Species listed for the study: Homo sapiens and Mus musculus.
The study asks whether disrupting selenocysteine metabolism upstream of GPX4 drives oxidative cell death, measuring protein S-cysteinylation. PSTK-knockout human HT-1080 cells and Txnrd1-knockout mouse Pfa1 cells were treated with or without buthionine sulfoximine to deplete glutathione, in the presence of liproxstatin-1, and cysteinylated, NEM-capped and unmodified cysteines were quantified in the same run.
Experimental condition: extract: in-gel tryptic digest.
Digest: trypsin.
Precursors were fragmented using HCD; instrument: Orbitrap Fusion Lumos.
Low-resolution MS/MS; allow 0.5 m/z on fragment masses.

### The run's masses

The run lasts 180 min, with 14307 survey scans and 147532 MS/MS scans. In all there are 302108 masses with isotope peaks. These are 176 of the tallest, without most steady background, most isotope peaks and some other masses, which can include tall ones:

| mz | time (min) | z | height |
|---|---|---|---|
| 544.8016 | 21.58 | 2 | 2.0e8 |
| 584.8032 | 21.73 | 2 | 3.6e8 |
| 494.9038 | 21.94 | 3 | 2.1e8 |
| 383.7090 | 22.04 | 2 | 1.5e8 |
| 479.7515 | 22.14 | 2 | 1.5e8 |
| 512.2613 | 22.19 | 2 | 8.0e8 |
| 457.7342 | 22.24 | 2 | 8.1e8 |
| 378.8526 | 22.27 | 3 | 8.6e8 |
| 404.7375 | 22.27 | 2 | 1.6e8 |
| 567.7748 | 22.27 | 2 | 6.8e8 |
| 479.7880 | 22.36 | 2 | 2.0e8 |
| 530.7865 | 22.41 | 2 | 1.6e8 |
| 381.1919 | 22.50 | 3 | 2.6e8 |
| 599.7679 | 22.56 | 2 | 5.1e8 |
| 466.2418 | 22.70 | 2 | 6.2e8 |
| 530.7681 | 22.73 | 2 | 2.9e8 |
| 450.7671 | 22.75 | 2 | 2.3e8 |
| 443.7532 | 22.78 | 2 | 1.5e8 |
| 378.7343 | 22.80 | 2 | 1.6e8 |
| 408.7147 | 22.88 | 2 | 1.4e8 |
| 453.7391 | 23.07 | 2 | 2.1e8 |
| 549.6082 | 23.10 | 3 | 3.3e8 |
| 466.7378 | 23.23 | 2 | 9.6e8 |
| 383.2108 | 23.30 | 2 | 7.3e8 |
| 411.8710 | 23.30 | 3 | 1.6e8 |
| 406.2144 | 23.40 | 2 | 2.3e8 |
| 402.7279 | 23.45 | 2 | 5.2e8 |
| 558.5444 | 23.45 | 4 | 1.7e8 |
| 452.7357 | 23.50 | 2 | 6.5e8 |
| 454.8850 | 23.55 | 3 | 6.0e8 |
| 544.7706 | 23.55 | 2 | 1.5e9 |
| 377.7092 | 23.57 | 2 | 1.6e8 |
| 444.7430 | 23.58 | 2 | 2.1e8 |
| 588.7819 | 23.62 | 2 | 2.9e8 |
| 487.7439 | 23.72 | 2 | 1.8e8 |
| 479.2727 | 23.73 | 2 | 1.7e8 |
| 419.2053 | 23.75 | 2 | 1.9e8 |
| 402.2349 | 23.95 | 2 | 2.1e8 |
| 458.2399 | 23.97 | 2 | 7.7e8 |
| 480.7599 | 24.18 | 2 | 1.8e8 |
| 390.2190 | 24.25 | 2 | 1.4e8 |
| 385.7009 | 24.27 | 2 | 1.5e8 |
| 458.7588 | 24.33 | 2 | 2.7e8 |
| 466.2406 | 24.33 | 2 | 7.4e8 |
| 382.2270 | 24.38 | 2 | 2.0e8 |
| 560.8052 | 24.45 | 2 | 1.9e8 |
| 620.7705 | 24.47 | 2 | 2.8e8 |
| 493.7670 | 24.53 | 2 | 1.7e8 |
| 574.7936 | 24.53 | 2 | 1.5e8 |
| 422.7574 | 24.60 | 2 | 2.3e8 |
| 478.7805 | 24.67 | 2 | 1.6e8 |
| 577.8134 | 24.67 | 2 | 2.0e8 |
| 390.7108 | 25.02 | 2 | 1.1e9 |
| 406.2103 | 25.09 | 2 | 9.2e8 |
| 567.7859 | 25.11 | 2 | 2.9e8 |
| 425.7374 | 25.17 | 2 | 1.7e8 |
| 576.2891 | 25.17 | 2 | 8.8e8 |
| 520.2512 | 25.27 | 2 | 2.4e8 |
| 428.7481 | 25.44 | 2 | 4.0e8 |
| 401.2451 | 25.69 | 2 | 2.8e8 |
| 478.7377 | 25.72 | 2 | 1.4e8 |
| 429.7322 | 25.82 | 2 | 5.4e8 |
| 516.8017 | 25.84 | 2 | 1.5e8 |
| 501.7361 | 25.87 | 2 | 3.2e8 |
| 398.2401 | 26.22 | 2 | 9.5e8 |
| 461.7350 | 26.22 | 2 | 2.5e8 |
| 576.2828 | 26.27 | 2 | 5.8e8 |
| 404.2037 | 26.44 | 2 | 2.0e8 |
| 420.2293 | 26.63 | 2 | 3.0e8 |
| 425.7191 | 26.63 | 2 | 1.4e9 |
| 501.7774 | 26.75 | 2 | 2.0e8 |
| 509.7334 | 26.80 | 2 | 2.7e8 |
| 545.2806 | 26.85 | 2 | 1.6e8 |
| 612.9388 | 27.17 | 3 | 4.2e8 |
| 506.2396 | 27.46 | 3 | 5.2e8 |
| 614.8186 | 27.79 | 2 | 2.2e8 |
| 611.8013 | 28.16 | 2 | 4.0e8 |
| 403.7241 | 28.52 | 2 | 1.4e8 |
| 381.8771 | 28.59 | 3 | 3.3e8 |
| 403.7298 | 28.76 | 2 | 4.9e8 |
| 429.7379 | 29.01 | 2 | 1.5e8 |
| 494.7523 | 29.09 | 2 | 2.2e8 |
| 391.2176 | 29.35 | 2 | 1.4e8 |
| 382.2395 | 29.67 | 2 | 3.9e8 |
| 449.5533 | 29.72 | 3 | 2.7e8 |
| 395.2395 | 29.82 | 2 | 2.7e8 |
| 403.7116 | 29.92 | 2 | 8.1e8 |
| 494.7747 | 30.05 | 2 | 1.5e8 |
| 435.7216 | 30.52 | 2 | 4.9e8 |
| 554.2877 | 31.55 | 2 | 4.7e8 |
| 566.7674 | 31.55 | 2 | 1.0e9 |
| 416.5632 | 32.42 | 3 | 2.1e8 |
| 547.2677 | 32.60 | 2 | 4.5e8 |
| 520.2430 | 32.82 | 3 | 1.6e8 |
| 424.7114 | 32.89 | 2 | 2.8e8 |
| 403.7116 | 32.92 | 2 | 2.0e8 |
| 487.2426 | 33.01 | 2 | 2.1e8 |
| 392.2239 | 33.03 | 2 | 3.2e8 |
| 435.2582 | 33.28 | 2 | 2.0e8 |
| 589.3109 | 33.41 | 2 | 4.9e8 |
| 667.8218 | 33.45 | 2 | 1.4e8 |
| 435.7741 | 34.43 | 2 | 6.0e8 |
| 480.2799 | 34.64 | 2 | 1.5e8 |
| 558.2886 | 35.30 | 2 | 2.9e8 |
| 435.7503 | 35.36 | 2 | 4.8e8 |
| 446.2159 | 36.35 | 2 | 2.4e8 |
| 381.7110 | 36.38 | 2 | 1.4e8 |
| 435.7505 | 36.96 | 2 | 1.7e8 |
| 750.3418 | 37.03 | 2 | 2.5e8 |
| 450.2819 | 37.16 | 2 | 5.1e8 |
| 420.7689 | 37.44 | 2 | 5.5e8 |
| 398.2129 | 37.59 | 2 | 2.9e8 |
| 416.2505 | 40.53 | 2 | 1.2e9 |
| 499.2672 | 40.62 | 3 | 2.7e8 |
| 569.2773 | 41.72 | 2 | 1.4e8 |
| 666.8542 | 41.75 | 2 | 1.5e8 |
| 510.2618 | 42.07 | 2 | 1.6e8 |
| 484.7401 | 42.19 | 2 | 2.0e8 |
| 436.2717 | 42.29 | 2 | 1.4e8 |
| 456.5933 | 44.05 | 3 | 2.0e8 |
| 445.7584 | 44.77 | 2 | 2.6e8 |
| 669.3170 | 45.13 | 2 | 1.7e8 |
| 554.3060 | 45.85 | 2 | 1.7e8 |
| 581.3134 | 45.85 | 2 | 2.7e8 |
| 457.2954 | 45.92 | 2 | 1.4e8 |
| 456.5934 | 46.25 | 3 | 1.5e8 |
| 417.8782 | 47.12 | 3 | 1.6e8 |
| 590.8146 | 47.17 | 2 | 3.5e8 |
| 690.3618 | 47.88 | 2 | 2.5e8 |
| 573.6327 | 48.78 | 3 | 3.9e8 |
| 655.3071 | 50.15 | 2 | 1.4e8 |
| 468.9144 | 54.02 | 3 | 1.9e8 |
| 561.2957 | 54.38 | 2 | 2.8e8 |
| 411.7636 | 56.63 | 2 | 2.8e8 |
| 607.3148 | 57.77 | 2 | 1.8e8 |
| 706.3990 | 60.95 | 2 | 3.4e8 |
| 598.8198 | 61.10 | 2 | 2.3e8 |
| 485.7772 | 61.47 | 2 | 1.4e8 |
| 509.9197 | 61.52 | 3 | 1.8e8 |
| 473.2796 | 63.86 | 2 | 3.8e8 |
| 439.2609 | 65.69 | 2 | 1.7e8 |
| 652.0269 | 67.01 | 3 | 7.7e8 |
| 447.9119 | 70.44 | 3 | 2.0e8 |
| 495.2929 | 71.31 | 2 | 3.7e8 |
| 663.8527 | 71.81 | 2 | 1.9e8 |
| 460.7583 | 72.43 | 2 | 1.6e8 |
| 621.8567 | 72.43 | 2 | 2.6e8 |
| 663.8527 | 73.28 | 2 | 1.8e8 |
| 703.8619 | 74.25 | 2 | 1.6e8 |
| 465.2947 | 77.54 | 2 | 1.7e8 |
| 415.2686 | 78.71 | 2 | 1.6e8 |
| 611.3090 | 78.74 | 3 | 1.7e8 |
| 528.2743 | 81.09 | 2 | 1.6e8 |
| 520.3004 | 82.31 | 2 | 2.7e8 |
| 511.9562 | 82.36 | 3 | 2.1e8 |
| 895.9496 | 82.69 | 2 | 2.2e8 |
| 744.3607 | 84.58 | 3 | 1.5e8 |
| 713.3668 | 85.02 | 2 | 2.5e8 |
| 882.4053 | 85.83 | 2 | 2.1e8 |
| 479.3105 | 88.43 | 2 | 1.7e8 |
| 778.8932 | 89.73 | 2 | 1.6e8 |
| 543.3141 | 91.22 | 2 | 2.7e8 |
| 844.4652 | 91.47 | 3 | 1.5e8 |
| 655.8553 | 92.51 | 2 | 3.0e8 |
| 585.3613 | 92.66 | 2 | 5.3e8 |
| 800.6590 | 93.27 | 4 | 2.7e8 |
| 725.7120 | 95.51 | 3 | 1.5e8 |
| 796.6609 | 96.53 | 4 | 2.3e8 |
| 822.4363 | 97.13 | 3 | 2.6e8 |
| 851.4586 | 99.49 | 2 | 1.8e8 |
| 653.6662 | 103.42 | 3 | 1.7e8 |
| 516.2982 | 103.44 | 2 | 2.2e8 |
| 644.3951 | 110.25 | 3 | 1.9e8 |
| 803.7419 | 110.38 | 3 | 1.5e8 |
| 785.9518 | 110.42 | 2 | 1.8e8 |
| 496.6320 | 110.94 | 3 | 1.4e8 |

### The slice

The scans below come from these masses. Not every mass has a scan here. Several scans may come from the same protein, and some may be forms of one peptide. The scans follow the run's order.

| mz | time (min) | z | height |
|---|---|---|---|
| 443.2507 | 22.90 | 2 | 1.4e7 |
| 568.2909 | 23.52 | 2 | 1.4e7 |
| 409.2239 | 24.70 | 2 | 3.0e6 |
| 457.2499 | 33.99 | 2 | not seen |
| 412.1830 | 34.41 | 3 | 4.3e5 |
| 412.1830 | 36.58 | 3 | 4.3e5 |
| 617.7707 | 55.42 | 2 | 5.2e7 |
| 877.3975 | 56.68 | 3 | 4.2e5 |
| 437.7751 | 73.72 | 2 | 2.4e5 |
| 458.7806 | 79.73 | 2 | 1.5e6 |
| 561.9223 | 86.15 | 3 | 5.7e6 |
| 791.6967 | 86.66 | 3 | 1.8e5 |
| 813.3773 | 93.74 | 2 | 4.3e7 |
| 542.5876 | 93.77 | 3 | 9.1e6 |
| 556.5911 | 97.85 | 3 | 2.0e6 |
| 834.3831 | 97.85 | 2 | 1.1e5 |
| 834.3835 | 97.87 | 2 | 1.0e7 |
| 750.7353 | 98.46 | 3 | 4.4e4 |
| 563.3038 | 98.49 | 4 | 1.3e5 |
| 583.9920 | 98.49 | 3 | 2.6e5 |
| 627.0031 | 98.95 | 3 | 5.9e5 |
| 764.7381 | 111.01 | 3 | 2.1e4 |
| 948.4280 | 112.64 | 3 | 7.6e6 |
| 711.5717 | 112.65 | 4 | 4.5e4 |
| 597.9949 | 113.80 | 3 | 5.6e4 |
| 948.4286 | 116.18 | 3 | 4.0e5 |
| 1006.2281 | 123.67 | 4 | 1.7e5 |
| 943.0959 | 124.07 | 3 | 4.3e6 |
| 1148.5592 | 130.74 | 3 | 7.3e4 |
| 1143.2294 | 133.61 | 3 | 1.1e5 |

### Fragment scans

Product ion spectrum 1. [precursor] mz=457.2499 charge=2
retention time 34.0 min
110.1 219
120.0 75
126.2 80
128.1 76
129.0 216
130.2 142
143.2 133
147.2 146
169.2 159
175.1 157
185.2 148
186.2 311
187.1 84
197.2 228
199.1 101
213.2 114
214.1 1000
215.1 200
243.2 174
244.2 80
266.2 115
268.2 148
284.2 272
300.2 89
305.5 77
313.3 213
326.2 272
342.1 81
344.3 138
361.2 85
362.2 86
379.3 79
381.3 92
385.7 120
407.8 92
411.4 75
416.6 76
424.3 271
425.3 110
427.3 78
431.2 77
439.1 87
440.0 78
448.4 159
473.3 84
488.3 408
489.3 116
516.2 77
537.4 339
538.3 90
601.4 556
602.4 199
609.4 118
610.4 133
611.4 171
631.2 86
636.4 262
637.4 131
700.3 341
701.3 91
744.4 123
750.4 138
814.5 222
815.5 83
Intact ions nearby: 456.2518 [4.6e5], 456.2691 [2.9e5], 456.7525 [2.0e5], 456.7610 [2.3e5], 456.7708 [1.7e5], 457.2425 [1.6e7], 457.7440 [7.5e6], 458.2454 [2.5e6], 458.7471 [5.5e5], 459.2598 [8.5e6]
Top candidate: VIEM[Oxidation]LHR, probability 90%
Protein: Nuclear pore complex protein Nup98-Nup96 (Nup98, Q6PFD9, Mus musculus)
Identified fragments:
814.5	y6
110.1	H immonium
448.4	precursor-H2O^2+
175.1	y1
185.2	a2
213.2	b2
407.8	y6^2+
815.5	y6 isotope
342.1	b3

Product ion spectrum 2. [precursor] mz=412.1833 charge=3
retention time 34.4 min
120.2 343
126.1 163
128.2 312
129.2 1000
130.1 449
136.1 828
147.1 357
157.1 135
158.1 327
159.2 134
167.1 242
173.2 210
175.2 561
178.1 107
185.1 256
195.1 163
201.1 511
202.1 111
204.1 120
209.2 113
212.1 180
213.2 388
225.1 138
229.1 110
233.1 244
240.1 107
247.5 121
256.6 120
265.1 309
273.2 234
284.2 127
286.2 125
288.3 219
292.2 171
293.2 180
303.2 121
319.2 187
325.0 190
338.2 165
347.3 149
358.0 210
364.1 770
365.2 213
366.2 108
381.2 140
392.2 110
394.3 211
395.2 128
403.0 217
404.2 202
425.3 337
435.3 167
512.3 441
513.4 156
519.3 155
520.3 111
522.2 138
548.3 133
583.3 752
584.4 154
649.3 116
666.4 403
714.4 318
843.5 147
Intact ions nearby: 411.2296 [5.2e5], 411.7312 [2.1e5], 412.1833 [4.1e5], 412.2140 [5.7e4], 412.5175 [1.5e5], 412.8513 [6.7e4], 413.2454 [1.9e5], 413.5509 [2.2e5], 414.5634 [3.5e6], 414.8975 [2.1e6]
Top candidate: C[Nethylmaleimide]YEMASHLR, probability 99%
Protein: Profilin-1 (PFN1, P07737, Homo sapiens)
Identified fragments:
136.1	Y immonium
364.1	a2
583.3	y5
175.2	y1
201.1	a1
512.3	y4
213.2	y3^2+
425.3	y3
714.4	y6
288.3	y2
358.0	y6^2+
292.2	y5^2+
513.4	y4 isotope
584.4	y5 isotope
843.5	y7
157.1	y1-H2O
256.6	y4^2+
392.2	b2

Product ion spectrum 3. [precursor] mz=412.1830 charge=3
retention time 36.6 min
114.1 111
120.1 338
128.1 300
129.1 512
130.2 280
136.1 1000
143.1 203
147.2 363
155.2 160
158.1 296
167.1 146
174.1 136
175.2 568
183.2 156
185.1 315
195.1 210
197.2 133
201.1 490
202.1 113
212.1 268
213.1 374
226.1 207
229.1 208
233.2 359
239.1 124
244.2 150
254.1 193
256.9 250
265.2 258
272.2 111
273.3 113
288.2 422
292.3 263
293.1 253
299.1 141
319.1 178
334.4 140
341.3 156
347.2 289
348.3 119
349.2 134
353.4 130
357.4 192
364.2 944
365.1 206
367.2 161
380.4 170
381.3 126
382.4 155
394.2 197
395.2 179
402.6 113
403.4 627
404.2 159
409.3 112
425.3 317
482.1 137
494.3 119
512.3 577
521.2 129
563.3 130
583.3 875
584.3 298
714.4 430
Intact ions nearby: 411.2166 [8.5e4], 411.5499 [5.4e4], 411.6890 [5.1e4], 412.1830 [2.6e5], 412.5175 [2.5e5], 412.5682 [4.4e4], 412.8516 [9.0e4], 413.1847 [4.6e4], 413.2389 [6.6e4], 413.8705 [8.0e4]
Same precursor as scan 2, but 2 min later. The peaks in common include scan 2's y1, y2, y3, y4, y4^2+, y5, y5^2+ and y6.
Top candidate: C[Nethylmaleimide]YEMASHLR, probability 99%
Protein: Profilin-1 (PFN1, P07737, Homo sapiens)
Identified fragments:
136.1	Y immonium
364.2	a2
583.3	y5
512.3	y4
175.2	y1
201.1	a1
714.4	y6
288.2	y2
425.3	y3
584.3	y5 isotope
158.1	y1-NH3
292.3	y5^2+
256.9	y4^2+
521.2	b3

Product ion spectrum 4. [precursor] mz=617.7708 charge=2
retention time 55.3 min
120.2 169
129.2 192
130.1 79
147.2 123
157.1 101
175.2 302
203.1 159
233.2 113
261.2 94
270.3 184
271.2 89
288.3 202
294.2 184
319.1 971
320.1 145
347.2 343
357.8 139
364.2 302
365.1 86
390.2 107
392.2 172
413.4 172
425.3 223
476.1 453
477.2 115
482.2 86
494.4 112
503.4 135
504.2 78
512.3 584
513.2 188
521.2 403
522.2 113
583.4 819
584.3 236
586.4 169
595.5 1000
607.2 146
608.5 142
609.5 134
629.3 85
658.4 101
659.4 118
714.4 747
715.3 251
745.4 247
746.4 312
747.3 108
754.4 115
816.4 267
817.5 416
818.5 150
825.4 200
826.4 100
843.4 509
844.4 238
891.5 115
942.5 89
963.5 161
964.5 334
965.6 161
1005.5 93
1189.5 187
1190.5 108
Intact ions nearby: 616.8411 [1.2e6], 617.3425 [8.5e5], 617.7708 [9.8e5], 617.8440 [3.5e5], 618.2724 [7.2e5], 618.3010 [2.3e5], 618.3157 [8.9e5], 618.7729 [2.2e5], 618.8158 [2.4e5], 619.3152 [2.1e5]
Same neutral mass as scan 3, in a different charge state, but 19 min later. Recurring here: that scan's b3, y1, y2, y3, y4, y5 and y6.
Top candidate: C[Nethylmaleimide]YEMASHLR, probability 99%
Protein: Profilin-1 (PFN1, P07737, Homo sapiens)
Identified fragments:
583.4	y5
714.4	y6
512.3	y4
843.4	y7
521.2	b3
175.2	y1
364.2	a2
715.3	y6 isotope
844.4	y7 isotope
584.3	y5 isotope
425.3	y3
288.3	y2
825.4	y7-H2O
513.2	y4 isotope
270.3	y2-H2O
392.2	b2
357.8	y6^2+
522.2	b3 isotope
157.1	y1-H2O

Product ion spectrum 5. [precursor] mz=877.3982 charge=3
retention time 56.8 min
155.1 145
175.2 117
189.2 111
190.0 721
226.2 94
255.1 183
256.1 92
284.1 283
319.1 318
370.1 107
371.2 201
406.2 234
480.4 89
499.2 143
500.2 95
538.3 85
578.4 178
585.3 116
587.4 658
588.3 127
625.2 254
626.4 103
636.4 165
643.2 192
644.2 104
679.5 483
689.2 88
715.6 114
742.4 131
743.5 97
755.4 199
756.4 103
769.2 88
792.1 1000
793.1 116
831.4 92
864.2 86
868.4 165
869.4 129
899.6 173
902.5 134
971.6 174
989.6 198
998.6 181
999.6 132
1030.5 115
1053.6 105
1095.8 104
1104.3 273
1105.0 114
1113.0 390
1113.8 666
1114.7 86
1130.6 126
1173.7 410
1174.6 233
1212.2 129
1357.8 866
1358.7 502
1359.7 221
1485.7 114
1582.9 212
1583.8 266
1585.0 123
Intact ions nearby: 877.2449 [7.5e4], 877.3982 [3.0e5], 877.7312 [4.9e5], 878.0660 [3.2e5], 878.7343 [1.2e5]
Top candidate: [Acetyl]-M[Oxidation]ESPGESGAGSPGAPSPSSFTTGHLAR, probability 99%
Protein: Ras and Rab interactor 1 (RIN1, Q13671, Homo sapiens)
Identified fragments:
792.1	y16^2+
1357.8	y13
190.0	b1
587.4	y11^2+
1358.7	y13 isotope
679.5	y13^2+
1173.7	y11
1113.0	y24^2+
319.1	b2
1104.3	y24-H2O^2+
406.2	b3
1174.6	y11 isotope
1582.9	y16
755.4	y7
989.6	y9
971.6	y21^2+
899.6	y19^2+
636.4	y6-H2O
902.5	y8
742.4	y24^3+
1212.2	y26-H2O^2+
175.2	y1
1030.5	b11-H2O or b22-H2O^2+
1485.7	y15
756.4	y7 isotope
689.2	b6
864.2	y18^2+

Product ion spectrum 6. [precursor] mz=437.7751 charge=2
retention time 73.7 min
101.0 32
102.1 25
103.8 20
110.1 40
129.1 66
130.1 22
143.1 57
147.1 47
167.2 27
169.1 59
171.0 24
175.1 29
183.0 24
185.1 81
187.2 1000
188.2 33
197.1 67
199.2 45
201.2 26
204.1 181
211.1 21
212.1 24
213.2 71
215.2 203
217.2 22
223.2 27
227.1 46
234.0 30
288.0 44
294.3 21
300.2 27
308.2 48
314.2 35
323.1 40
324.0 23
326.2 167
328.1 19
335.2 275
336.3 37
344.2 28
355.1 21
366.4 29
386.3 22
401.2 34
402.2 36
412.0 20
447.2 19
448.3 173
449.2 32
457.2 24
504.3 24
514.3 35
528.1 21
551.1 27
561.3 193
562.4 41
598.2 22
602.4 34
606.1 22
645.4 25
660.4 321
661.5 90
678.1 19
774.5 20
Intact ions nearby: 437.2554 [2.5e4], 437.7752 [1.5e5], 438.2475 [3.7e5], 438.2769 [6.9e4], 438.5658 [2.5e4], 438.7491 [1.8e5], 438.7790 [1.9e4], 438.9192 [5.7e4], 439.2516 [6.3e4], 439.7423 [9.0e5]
Top candidate: TLVLLMGK, probability 99%
Protein: Profilin-1 (PFN1, P07737, Homo sapiens)
Identified fragments:
187.2	a2
660.4	y6
335.2	y3
215.2	b2
561.3	y5
204.1	y2
448.3	y4
661.5	y6 isotope
197.1	b2-H2O
147.1	y1
562.4	y5 isotope
314.2	b3
449.2	y4 isotope

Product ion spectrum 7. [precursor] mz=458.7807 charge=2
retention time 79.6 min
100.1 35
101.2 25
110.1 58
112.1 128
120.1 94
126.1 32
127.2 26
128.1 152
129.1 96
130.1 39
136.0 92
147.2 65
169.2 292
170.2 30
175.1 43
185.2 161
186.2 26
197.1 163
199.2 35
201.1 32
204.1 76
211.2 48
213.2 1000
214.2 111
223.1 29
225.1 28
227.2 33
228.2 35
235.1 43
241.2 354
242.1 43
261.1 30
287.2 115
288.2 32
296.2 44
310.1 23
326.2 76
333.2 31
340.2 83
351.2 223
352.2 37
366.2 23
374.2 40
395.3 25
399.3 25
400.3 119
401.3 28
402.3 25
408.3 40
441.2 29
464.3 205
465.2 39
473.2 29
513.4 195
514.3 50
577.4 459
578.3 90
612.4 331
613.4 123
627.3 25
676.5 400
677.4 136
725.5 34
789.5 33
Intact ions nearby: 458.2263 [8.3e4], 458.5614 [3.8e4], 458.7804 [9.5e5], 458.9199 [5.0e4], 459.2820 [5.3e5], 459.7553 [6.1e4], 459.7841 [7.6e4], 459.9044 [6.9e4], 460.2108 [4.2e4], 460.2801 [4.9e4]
Top candidate: [Delta:H(2)C(2)]-TLVLLM[Oxidation]GK, probability 85%; else anything else, probability 15%
Protein: Profilin-1 (PFN1, P07737, Homo sapiens)
Identified fragments:
213.2	a2
577.4	y5
676.5	y6
241.2	b2
351.2	y3
464.3	y4
128.1	b1
677.4	y6 isotope
578.3	y5 isotope
340.2	b3
204.1	y2
147.2	y1
465.2	y4 isotope
352.2	y3 isotope
100.1	a1
789.5	y7
333.2	y3-H2O
223.1	b2-H2O

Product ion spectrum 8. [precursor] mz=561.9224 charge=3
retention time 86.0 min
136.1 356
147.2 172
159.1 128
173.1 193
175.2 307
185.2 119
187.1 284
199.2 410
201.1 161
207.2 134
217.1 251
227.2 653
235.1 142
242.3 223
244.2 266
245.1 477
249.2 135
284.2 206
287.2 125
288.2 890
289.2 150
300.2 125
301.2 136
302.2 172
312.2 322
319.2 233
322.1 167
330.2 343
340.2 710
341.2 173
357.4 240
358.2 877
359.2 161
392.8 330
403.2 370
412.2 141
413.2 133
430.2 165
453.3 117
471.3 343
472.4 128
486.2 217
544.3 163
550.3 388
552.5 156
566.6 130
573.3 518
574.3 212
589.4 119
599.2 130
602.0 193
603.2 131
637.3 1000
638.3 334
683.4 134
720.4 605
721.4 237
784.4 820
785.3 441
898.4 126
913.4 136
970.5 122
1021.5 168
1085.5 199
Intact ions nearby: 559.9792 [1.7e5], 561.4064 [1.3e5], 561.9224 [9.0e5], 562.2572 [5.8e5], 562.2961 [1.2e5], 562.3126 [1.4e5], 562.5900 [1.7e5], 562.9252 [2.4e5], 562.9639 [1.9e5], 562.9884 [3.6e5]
Top candidate: [Acetyl]-DSLLQDGEFSM[Oxidation]DLR, probability 80%; else anything else, probability 20%
Protein: Profilin-1 (PFN1, P07737, Homo sapiens), if the peptide is right
Identified fragments:
637.3	y5
288.2	y2
358.2	b3
784.4	y6
340.2	b3-H2O
720.4	y12^2+
245.1	b2
785.3	y6 isotope
550.3	y4
403.2	y3
471.3	b4
330.2	a3
638.3	y5 isotope
392.8	y6^2+
175.2	y1
217.1	a2
319.2	y5^2+
486.2	y8^2+
1085.5	y9
359.2	b3 isotope
913.4	y7
472.4	b4 isotope
970.5	y8
453.3	b4-H2O

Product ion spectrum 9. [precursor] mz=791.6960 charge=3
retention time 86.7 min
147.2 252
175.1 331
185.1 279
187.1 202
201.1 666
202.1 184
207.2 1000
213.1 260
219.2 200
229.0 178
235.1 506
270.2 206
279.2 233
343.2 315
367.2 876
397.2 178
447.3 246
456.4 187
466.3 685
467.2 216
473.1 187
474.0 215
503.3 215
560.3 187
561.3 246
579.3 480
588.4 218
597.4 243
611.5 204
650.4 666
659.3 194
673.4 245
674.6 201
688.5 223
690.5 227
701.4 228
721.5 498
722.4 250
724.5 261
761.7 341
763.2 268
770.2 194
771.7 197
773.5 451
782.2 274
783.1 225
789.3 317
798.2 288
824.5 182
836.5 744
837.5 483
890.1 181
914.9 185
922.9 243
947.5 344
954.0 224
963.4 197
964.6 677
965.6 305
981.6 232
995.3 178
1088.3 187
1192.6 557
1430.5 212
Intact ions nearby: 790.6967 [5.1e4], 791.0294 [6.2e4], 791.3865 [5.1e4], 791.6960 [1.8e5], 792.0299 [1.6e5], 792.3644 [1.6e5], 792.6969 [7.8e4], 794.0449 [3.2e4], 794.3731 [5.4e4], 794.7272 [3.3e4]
Top candidate: AYIDNLM[Oxidation]ADGTC[Nethylmaleimide]QDAAIVGYK, probability 99%
Protein: Profilin-1 (PFN1, P07737, Homo sapiens)
Identified fragments:
207.2	a2
367.2	y3
836.5	y8
466.3	y4
964.6	y9
650.4	y6
1192.6	y10
235.1	b2
721.5	y7
579.3	y5
965.6	y9 isotope
724.5	y13-H2O^2+
147.2	y1
722.4	y7 isotope
561.3	y5-H2O
673.4	b6-NH3
690.5	b6
467.2	y4 isotope
560.3	b5-NH3
890.1	y16-H2O^2+

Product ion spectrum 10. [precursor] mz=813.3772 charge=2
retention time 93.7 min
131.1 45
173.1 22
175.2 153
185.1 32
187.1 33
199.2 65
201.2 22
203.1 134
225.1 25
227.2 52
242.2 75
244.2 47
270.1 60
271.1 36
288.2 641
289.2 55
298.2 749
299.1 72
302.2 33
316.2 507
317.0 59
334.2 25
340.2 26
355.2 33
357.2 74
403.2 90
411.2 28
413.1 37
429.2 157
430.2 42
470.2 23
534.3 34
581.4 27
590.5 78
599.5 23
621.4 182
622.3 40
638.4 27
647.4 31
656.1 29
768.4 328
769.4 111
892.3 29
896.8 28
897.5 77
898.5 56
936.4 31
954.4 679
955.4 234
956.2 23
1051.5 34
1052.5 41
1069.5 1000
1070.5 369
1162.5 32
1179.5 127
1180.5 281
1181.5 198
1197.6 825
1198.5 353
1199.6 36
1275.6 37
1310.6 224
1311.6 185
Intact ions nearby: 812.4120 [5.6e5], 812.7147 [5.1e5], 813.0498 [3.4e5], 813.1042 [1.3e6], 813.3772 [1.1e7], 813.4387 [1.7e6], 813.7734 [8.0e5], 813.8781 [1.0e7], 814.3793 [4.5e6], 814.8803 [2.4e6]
Top candidate: DSLLQDGEFSMDLR, probability 99%
Protein: Profilin-1 (PFN1, P07737, Homo sapiens)
Identified fragments:
1069.5	y9
1197.6	y10
298.2	b3-H2O
954.4	y8
288.2	y2 or a3
316.2	b3
1070.5	y9 isotope
1198.5	y10 isotope
768.4	y6
1180.5	y10-NH3
955.4	y8 isotope
1310.6	y11
1181.5	y10-NH3 isotope
1311.6	y11 isotope
621.4	y5
429.2	b4
175.2	y1
203.1	b2
1179.5	y10-H2O
769.4	y6 isotope
403.2	y3
897.5	y7
270.1	y2-H2O
898.5	y7 isotope
430.2	b4 isotope
1052.5	y9-NH3
622.3	y5 isotope
534.3	y4
1051.5	y9-H2O
185.1	b2-H2O
936.4	y8-H2O
411.2	b4-H2O
599.5	y10^2+

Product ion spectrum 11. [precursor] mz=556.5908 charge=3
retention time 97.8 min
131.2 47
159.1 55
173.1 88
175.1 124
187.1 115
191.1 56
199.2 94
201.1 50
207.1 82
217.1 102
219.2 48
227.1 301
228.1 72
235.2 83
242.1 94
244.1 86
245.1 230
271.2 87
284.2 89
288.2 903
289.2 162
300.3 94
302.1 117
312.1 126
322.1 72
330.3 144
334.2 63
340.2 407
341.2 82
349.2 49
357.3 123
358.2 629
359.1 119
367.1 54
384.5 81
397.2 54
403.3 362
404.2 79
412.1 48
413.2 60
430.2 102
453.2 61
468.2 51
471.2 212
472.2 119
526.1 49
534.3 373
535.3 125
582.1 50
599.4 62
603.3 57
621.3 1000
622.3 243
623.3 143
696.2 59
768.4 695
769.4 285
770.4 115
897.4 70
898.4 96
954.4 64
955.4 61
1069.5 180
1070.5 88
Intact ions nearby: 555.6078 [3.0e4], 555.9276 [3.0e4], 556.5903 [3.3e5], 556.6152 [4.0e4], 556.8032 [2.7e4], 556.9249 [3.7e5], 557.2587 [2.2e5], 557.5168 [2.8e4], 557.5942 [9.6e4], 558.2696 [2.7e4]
Compared with scan 10, this peptide measures about 42.01 Da heavier. Shared peaks include that scan's y1, y3, y4, y5, y6, y7, y8 and y9. Moved by the same mass: scan 10's b2 to 245.1, b3 to 358.2, b4 to 471.2.
Top candidate: [Acetyl]-DSLLQDGEFSMDLR, probability 85%; else anything else, probability 15%
Protein: Profilin-1 (PFN1, P07737, Homo sapiens)
Identified fragments:
621.3	y5
288.2	y2
768.4	y6
358.2	b3
340.2	b3-H2O
534.3	y4
403.3	y3
769.4	y6 isotope
622.3	y5 isotope
245.1	b2
471.2	b4
1069.5	y9
330.3	a3
175.1	y1
359.1	b3 isotope
217.1	a2
300.3	b5^2+
1070.5	y9 isotope
271.2	y2-NH3
404.2	y3 isotope
897.4	y7
954.4	y8
453.2	b4-H2O
696.2	b6-H2O
603.3	y5-H2O

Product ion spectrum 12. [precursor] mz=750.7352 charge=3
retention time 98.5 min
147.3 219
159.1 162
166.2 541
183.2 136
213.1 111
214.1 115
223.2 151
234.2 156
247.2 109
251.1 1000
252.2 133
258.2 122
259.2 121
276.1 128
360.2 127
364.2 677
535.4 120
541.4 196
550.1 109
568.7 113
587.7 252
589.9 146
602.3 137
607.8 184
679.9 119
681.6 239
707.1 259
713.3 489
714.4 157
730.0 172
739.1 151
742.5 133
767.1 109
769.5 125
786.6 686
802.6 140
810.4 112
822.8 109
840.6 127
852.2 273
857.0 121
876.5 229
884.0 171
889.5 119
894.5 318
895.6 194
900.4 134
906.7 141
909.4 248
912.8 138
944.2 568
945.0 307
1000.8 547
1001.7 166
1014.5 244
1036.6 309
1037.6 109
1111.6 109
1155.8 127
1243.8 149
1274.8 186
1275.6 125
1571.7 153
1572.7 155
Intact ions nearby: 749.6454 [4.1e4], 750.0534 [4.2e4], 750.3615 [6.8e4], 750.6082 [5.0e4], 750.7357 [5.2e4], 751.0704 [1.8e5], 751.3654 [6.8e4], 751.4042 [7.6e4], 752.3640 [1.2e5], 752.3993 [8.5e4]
Top candidate: IHLVSEPSITHFLQVSWEK, probability 99%
Protein: DNA repair protein XRCC4 (XRCC4, Q13426, Homo sapiens)
Identified fragments:
251.1	b2
786.6	y13^2+
364.2	b3
944.2	y16^2+
1000.8	y17^2+
713.3	y18^3+
894.5	y15^2+
1036.6	y8
587.7	y9^2+
681.6	b12^2+
147.3	y1
1274.8	y10
607.8	b11^2+
159.1	W immonium
1572.7	y13 isotope
1571.7	y13
223.2	a2 or b4-H2O^2+
276.1	y2
1275.6	y10 isotope
258.2	y2-H2O
889.5	y7
1037.6	y8 isotope

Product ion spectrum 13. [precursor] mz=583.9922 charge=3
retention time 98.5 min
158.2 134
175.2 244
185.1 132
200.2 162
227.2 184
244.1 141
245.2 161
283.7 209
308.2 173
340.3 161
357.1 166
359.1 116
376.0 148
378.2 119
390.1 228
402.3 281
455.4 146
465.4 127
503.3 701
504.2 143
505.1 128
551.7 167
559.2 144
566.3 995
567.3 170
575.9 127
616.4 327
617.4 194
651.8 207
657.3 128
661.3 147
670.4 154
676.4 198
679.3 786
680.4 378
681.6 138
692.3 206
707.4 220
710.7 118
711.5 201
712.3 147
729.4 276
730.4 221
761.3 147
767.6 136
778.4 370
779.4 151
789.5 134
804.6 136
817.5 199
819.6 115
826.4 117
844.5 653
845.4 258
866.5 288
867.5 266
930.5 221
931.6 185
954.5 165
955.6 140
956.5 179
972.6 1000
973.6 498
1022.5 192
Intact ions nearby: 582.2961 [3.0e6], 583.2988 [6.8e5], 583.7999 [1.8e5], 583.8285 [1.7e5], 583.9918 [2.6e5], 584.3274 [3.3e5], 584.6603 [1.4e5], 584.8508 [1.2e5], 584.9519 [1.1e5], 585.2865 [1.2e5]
Top candidate: HTAAGQLVQDLLTQVR, probability 99%
Protein: Ras and Rab interactor 1 (RIN1, Q13671, Homo sapiens)
Identified fragments:
972.6	y8
566.3	b6
679.3	b7
503.3	y4
844.5	y7
973.6	y8 isotope
680.4	b7 isotope
778.4	b8
616.4	y5
402.3	y3
729.4	y6
845.4	y7 isotope
175.2	y1
283.7	b6^2+
567.3	b6 isotope
340.3	b7^2+
779.4	b8 isotope
661.3	b7-H2O
504.2	y4 isotope
657.3	y11^2+
826.4	y7-H2O

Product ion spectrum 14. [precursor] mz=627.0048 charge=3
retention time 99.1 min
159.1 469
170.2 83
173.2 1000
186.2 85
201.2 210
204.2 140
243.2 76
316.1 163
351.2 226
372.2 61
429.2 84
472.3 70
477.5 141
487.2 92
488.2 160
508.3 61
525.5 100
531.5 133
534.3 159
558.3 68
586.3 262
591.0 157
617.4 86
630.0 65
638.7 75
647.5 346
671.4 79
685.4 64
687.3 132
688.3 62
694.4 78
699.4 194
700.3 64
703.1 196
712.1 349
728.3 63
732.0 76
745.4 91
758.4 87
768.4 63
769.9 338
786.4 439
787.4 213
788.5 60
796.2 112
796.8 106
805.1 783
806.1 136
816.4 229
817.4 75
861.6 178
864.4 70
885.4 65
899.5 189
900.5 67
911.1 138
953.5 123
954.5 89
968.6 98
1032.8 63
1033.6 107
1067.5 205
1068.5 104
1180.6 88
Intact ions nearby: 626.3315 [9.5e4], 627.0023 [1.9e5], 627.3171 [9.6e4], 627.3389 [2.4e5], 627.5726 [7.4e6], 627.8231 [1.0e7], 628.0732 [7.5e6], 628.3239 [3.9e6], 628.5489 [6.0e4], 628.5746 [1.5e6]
Top candidate: no reliable match

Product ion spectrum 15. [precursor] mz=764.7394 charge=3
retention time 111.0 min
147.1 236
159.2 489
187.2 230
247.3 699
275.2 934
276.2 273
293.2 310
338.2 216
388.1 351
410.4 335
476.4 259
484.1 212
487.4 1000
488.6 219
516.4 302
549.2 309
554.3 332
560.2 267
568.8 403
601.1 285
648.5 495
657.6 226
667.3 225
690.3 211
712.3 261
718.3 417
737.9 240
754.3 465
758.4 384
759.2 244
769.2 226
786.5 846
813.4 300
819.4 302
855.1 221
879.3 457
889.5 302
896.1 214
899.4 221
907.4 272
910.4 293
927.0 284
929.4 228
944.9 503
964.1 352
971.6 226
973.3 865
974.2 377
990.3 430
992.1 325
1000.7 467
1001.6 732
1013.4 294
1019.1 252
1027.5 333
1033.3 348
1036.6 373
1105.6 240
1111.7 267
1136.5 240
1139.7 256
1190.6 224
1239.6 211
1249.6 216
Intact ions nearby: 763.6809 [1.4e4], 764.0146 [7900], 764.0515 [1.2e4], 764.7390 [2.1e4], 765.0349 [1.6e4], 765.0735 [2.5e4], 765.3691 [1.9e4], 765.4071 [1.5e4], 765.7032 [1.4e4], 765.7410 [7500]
Relative to scan 12, the neutral mass is about 42.01 Da heavier. Shared peaks include that scan's y1, y7, y8, y13^2+ and y17^2+. Moved by the same mass: scan 12's b2 to 293.2.
Top candidate: [Acetyl]-IHLVSEPSITHFLQVSWEK, probability 75%; else anything else, probability 25%
Protein: DNA repair protein XRCC4 (XRCC4, Q13426, Homo sapiens), if the peptide is right
Identified fragments:
275.2	y4^2+ or b2-H2O
786.5	y13^2+
648.5	y5
159.2	W immonium
1000.7	y17^2+
1036.6	y8
293.2	b2
549.2	y4
889.5	y7
560.2	b10^2+
737.9	y12^2+
147.1	y1

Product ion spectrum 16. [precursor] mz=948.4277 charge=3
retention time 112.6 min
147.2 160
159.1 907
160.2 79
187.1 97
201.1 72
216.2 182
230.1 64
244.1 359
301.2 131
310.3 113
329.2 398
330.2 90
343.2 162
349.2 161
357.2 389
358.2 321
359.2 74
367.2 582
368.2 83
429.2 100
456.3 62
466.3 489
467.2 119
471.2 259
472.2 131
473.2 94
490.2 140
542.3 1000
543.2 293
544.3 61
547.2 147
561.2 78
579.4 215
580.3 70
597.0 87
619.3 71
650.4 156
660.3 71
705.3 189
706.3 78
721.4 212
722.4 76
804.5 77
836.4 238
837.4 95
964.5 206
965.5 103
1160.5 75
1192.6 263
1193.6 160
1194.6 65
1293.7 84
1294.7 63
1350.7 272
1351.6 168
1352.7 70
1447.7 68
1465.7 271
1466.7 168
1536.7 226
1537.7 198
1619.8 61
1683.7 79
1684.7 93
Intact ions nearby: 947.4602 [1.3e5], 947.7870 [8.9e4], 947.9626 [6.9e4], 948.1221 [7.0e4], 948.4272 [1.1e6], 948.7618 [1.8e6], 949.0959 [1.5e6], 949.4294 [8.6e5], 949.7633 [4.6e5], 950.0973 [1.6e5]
Relative to scan 9, the neutral mass is about 470.20 Da heavier. Shared peaks include that scan's y3, y4, y5, y6, y7, y8, y9 and y10. Shifted by that mass: that scan's b2 to 705.3 (b6 here), b6 to 1160.5 (b10 here).
Top candidate: [Acetyl]-AGWNAYIDNLM[Oxidation]ADGTC[Nethylmaleimide]QDAAIVGYK, probability 99%
Protein: Profilin-1 (PFN1, P07737, Homo sapiens)
Identified fragments:
542.3	b5
159.1	W immonium
367.2	y3
466.3	y4
329.2	a3
357.2	b3
543.2	b5 isotope
1350.7	y12
1465.7	y13
1192.6	y10
471.2	b4
836.4	y8
1536.7	y14
579.4	y5
721.4	y7
964.5	y9
1537.7	y14 isotope
705.3	b6
1466.7	y13 isotope
1351.6	y12 isotope
349.2	y3-H2O
1193.6	y10 isotope
147.2	y1
650.4	y6
467.2	y4 isotope
310.3	y2
965.5	y9 isotope
837.4	y8 isotope
1684.7	y15 isotope
597.0	y10^2+
1293.7	y11
368.2	y3 isotope
1683.7	y15
706.3	b6 isotope
722.4	y7 isotope
1160.5	b10
580.3	y5 isotope
1447.7	y13-H2O
1294.7	y11 isotope

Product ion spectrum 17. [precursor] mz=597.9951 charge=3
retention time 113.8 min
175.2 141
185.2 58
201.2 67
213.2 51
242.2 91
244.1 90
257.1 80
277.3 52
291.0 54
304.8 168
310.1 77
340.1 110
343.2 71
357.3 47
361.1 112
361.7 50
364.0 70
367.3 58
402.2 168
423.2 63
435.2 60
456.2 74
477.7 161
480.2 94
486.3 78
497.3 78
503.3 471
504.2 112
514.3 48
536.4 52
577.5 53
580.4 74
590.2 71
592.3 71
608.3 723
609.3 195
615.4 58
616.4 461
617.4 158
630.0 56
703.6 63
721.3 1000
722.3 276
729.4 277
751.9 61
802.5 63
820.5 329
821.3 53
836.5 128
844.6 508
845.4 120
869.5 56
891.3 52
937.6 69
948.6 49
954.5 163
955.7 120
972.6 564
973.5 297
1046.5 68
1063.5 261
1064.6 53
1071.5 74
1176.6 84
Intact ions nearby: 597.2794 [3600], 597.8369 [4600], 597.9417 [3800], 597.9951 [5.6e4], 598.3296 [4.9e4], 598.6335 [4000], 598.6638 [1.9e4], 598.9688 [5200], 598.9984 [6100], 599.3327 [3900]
Relative to scan 13, the neutral mass is about 42.01 Da heavier. Recurring here: scan 13's y1, y3, y4, y5, y6, y7 and y8. Moved by the same mass, divided by the ion's charge: scan 13's b6 to 608.3, b6^2+ to 304.8, b7^2+ to 361.1, b8 to 820.5.
Top candidate: [Acetyl]-HTAAGQLVQDLLTQVR, probability 70%; else anything else, probability 30%
Protein: Ras and Rab interactor 1 (RIN1, Q13671, Homo sapiens), if the peptide is right
Identified fragments:
721.3	b7 or y13^2+
608.3	b6
972.6	y8
844.6	y7
503.3	y4
616.4	y5
820.5	b8
973.5	y8 isotope
729.4	y6
1063.5	b10
609.3	b6 isotope
304.8	b6^2+
402.2	y3
954.5	y8-H2O
477.7	y8-H2O^2+
617.4	y5 isotope
175.2	y1
955.7	y8-H2O isotope
361.1	b7^2+
504.2	y4 isotope
480.2	b5
1176.6	b11
1071.5	y9
590.2	b6-H2O
1046.5	b10-NH3
802.5	b8-H2O
423.2	b4
821.3	b8 isotope
1064.6	b10 isotope
536.4	y9^2+
948.6	b9

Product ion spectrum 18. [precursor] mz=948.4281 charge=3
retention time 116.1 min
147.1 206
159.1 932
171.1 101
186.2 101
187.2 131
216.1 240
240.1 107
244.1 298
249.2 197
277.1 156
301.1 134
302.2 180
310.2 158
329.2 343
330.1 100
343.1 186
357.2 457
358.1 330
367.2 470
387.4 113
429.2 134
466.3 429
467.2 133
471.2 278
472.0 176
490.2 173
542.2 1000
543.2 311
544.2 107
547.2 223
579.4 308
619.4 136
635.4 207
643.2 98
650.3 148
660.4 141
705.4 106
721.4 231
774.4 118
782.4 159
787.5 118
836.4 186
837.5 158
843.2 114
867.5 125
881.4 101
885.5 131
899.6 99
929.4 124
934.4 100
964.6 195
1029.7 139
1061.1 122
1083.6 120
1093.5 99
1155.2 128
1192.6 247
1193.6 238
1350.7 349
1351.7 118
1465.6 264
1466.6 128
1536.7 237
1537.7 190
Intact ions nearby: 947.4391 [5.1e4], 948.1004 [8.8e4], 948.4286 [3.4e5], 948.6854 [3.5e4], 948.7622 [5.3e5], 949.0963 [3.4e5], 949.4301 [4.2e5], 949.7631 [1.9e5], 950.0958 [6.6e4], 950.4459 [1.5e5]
Same precursor as scan 16, but 4 min later. Shared peaks include that scan's y6, y7, y8, y9, y10, y12, y13 and y14.
Top candidate: [Acetyl]-AGWNAYIDNLM[Oxidation]ADGTC[Nethylmaleimide]QDAAIVGYK, probability 99%
Protein: Profilin-1 (PFN1, P07737, Homo sapiens)
Identified fragments:
542.2	b5
159.1	W immonium
367.2	y3
357.2	b3
466.3	y4
1350.7	y12
329.2	a3
543.2	b5 isotope
579.4	y5
471.2	b4
1465.6	y13
1192.6	y10
1536.7	y14
721.4	y7
147.1	y1
964.6	y9
1537.7	y14 isotope
836.4	y8
310.2	y2
650.3	y6
467.2	y4 isotope
1466.6	y13 isotope
1351.7	y12 isotope
705.4	b6
171.1	b2

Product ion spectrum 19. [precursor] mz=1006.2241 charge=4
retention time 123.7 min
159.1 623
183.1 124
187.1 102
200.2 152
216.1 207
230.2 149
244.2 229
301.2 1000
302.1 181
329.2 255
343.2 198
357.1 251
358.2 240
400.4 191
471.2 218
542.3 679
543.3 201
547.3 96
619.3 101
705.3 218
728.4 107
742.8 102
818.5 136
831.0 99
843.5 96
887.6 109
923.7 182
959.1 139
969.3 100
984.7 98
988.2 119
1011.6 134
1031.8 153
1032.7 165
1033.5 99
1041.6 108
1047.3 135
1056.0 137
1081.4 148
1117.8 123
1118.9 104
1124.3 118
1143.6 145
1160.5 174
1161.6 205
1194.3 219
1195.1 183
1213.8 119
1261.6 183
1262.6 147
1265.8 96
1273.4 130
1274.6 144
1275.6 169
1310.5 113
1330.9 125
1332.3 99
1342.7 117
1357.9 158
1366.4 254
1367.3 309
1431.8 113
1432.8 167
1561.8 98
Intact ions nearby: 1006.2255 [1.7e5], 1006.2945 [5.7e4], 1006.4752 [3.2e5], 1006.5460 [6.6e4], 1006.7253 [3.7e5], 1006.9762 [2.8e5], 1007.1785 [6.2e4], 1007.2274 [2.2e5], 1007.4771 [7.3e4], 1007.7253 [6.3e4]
Against scan 18, this peptide measures about 1178.60 Da heavier. The peaks in common include scan 18's b3, b4 and b6.
Top candidate: [Acetyl]-AGWNAYIDNLMADGTC[Nethylmaleimide]QDAAIVGYKDSPSVWAAVPGK, probability 99%
Protein: Profilin-1 (PFN1, P07737, Homo sapiens)
Identified fragments:
301.2	y3
542.3	b5 or y6
159.1	W immonium
329.2	a3
1366.4	y26^2+
357.1	b3
1194.3	y22^2+
471.2	b4
705.3	b6
400.4	y4
1160.5	b10
1143.6	b10-NH3
1274.6	b11-NH3
818.5	b7
1011.6	y10
1330.9	y25^2+
1431.8	y27^2+
887.6	y17^2+ or y25^3+
728.4	y7
187.1	y2-NH3
831.0	y16^2+
1332.3	b24-H2O^2+
1561.8	y15

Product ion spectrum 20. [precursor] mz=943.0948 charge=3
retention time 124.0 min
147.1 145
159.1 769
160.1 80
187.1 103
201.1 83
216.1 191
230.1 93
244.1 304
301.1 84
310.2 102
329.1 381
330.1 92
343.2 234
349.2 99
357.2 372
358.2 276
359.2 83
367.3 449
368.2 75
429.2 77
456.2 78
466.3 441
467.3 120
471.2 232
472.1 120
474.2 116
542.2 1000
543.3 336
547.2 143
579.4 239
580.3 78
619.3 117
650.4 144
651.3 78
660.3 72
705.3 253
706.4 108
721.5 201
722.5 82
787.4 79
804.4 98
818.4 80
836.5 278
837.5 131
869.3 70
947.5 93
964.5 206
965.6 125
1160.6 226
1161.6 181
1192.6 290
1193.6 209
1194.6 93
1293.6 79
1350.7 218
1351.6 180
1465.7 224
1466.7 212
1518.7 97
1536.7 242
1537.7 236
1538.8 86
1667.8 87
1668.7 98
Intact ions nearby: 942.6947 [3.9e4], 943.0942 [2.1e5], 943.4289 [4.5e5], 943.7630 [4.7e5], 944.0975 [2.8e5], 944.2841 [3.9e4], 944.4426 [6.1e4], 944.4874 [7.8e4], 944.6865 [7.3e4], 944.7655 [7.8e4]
Compared with scan 16, the neutral mass is about 16.00 Da lighter. Recurring here: scan 16's y7, y8, y9, y10, y11, y12, y13 and y14. Moved by the same mass: scan 16's y15 to 1667.8.
Top candidate: [Acetyl]-AGWNAYIDNLMADGTC[Nethylmaleimide]QDAAIVGYK, probability 99%
Protein: Profilin-1 (PFN1, P07737, Homo sapiens)
Identified fragments:
542.2	b5
159.1	W immonium
367.3	y3
466.3	y4
329.1	a3
357.2	b3
543.3	b5 isotope
1192.6	y10
836.5	y8
705.3	b6
1536.7	y14
579.4	y5
1537.7	y14 isotope
471.2	b4
1160.6	b10
1465.7	y13
1350.7	y12
1466.7	y13 isotope
1193.6	y10 isotope
964.5	y9
721.5	y7
1161.6	b10 isotope
1351.6	y12 isotope
147.1	y1
650.4	y6
837.5	y8 isotope
965.6	y9 isotope
467.3	y4 isotope
706.4	b6 isotope
310.2	y2
349.2	y3-H2O
1668.7	y15 isotope
1518.7	y14-H2O
947.5	y9-NH3
1667.8	y15
722.5	y7 isotope
818.4	b7 or b15^2+
1293.6	y11
651.3	y6 isotope
580.3	y5 isotope
368.2	y3 isotope

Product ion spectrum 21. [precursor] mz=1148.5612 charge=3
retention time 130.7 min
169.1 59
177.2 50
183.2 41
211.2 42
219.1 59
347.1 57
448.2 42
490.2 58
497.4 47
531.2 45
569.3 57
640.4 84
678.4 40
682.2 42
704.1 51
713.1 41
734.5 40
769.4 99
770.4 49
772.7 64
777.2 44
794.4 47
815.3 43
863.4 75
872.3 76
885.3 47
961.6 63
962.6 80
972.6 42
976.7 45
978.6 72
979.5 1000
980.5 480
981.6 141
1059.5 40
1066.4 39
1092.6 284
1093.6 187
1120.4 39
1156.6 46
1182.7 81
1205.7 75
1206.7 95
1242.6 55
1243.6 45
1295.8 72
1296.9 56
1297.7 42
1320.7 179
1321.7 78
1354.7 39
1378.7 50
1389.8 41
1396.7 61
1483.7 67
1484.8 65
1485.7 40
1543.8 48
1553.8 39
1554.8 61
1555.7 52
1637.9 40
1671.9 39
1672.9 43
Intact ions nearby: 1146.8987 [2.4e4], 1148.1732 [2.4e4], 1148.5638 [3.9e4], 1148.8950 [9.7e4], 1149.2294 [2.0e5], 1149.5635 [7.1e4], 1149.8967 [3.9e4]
Top candidate: GFDPVSTVLHELTFQAM[Oxidation]AYDLLPIENDTYK, probability 99%
Protein: Syntaxin-binding protein 3 (STXBP3, O00186, Homo sapiens)
Identified fragments:
979.5	y8
980.5	y8 isotope
1092.6	y9
1093.6	y9 isotope
1320.7	y11
769.4	y6
640.4	y5
1182.7	b11
962.6	y8-NH3
1321.7	y11 isotope
1205.7	y10
1295.8	b12
1483.7	y12
1484.8	y12 isotope
961.6	y8-H2O
1396.7	b13
1554.8	y13
1296.9	b12 isotope
1555.7	y13 isotope
1378.7	b13-H2O
177.2	a2
770.4	y6 isotope
1543.8	b14
1672.9	b15 isotope
1553.8	y27-H2O^2+
1671.9	b15

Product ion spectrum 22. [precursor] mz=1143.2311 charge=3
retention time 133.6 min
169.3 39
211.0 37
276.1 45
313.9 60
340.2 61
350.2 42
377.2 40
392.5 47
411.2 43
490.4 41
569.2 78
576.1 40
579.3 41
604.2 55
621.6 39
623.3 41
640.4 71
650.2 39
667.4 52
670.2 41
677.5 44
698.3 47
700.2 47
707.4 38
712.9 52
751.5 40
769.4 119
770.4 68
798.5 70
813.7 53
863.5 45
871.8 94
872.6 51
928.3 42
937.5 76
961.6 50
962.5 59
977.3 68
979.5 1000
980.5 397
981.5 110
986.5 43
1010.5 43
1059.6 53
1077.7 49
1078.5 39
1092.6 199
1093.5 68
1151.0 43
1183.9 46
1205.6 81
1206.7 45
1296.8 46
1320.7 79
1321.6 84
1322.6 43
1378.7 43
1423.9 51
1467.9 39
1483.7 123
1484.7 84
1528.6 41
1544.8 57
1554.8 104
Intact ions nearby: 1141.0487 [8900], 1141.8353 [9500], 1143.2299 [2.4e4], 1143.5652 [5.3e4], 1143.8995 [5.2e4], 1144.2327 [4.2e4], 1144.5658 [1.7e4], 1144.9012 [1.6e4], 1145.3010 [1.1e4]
Compared with scan 21, the neutral mass is about 15.99 Da lighter. Shared peaks include that scan's y5, y6, y8, y9, y10, y11, y12 and y13.
Top candidate: GFDPVSTVLHELTFQAMAYDLLPIENDTYK, probability 90%
Protein: Syntaxin-binding protein 3 (STXBP3, O00186, Homo sapiens)
Identified fragments:
979.5	y8
980.5	y8 isotope
1092.6	y9
1483.7	y12
769.4	y6
1554.8	y13
871.8	b16^2+
1321.6	b24-H2O^2+ or b24-NH3^2+
1484.7	y12 isotope
1205.6	y10
1320.7	y11
937.5	b17^2+
640.4	y5
770.4	y6 isotope
1093.5	y9 isotope
962.5	y8-NH3
961.6	y8-H2O
1206.7	y10 isotope
411.2	y3
1378.7	b13-H2O
623.3	y5-NH3
490.4	y8^2+

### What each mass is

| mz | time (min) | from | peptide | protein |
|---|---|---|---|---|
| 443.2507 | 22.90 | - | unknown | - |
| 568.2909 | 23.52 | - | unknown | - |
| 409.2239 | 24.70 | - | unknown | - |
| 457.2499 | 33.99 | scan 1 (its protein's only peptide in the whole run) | VIEM[Oxidation]LHR | Nup98 (rests on one peptide) |
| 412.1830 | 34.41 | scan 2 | C[Nethylmaleimide]YEMASHLR | PFN1 |
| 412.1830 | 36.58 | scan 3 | C[Nethylmaleimide]YEMASHLR | PFN1 |
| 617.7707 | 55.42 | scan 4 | C[Nethylmaleimide]YEMASHLR | PFN1 |
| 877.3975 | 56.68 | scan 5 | [Acetyl]-M[Oxidation]ESPGESGAGSPGAPSPSSFTTGHLAR | RIN1 |
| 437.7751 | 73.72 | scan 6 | TLVLLMGK | PFN1 |
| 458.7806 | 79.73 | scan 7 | [Delta:H(2)C(2)]-TLVLLM[Oxidation]GK | PFN1 |
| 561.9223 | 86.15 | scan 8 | [Acetyl]-DSLLQDGEFSM[Oxidation]DLR (uncertain) | PFN1, if the peptide is right |
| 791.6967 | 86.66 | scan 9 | AYIDNLM[Oxidation]ADGTC[Nethylmaleimide]QDAAIVGYK | PFN1 |
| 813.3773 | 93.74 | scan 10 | DSLLQDGEFSMDLR | PFN1 |
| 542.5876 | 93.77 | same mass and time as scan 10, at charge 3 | DSLLQDGEFSMDLR | PFN1 |
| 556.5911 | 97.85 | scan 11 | [Acetyl]-DSLLQDGEFSMDLR | PFN1 |
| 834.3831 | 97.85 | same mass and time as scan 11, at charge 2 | [Acetyl]-DSLLQDGEFSMDLR | PFN1 |
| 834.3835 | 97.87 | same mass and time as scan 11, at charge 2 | [Acetyl]-DSLLQDGEFSMDLR | PFN1 |
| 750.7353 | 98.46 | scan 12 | IHLVSEPSITHFLQVSWEK | XRCC4 |
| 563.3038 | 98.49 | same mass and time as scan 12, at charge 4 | IHLVSEPSITHFLQVSWEK | XRCC4 |
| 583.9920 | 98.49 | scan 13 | HTAAGQLVQDLLTQVR | RIN1 |
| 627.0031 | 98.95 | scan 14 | unknown | - |
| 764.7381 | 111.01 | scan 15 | [Acetyl]-IHLVSEPSITHFLQVSWEK (uncertain) | XRCC4, if the peptide is right |
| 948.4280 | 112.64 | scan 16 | [Acetyl]-AGWNAYIDNLM[Oxidation]ADGTC[Nethylmaleimide]QDAAIVGYK | PFN1 |
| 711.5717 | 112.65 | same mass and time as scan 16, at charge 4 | [Acetyl]-AGWNAYIDNLM[Oxidation]ADGTC[Nethylmaleimide]QDAAIVGYK | PFN1 |
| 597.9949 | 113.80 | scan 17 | [Acetyl]-HTAAGQLVQDLLTQVR (uncertain) | RIN1, if the peptide is right |
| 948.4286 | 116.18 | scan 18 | [Acetyl]-AGWNAYIDNLM[Oxidation]ADGTC[Nethylmaleimide]QDAAIVGYK | PFN1 |
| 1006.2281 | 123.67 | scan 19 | [Acetyl]-AGWNAYIDNLMADGTC[Nethylmaleimide]QDAAIVGYKDSPSVWAAVPGK | PFN1 |
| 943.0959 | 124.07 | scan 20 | [Acetyl]-AGWNAYIDNLMADGTC[Nethylmaleimide]QDAAIVGYK | PFN1 |
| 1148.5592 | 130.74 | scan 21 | GFDPVSTVLHELTFQAM[Oxidation]AYDLLPIENDTYK | STXBP3 |
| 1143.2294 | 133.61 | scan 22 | GFDPVSTVLHELTFQAMAYDLLPIENDTYK | STXBP3 |

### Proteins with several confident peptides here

- Scans 2, 3, 4, 6, 7, 9, 10, 11, 16, 18, 19 and 20: 6 peptides of Profilin-1 (PFN1, P07737, Homo sapiens). These scans cover residues 2-38, 76-89, 109-116 and 128-136 of its 140 residues. Scan 8 may belong here too.
- Scans 5 and 13: 2 peptides of Ras and Rab interactor 1 (RIN1, Q13671, Homo sapiens). These scans cover residues 1-27 and 376-391 of its 783 residues. Scan 17 may belong here too.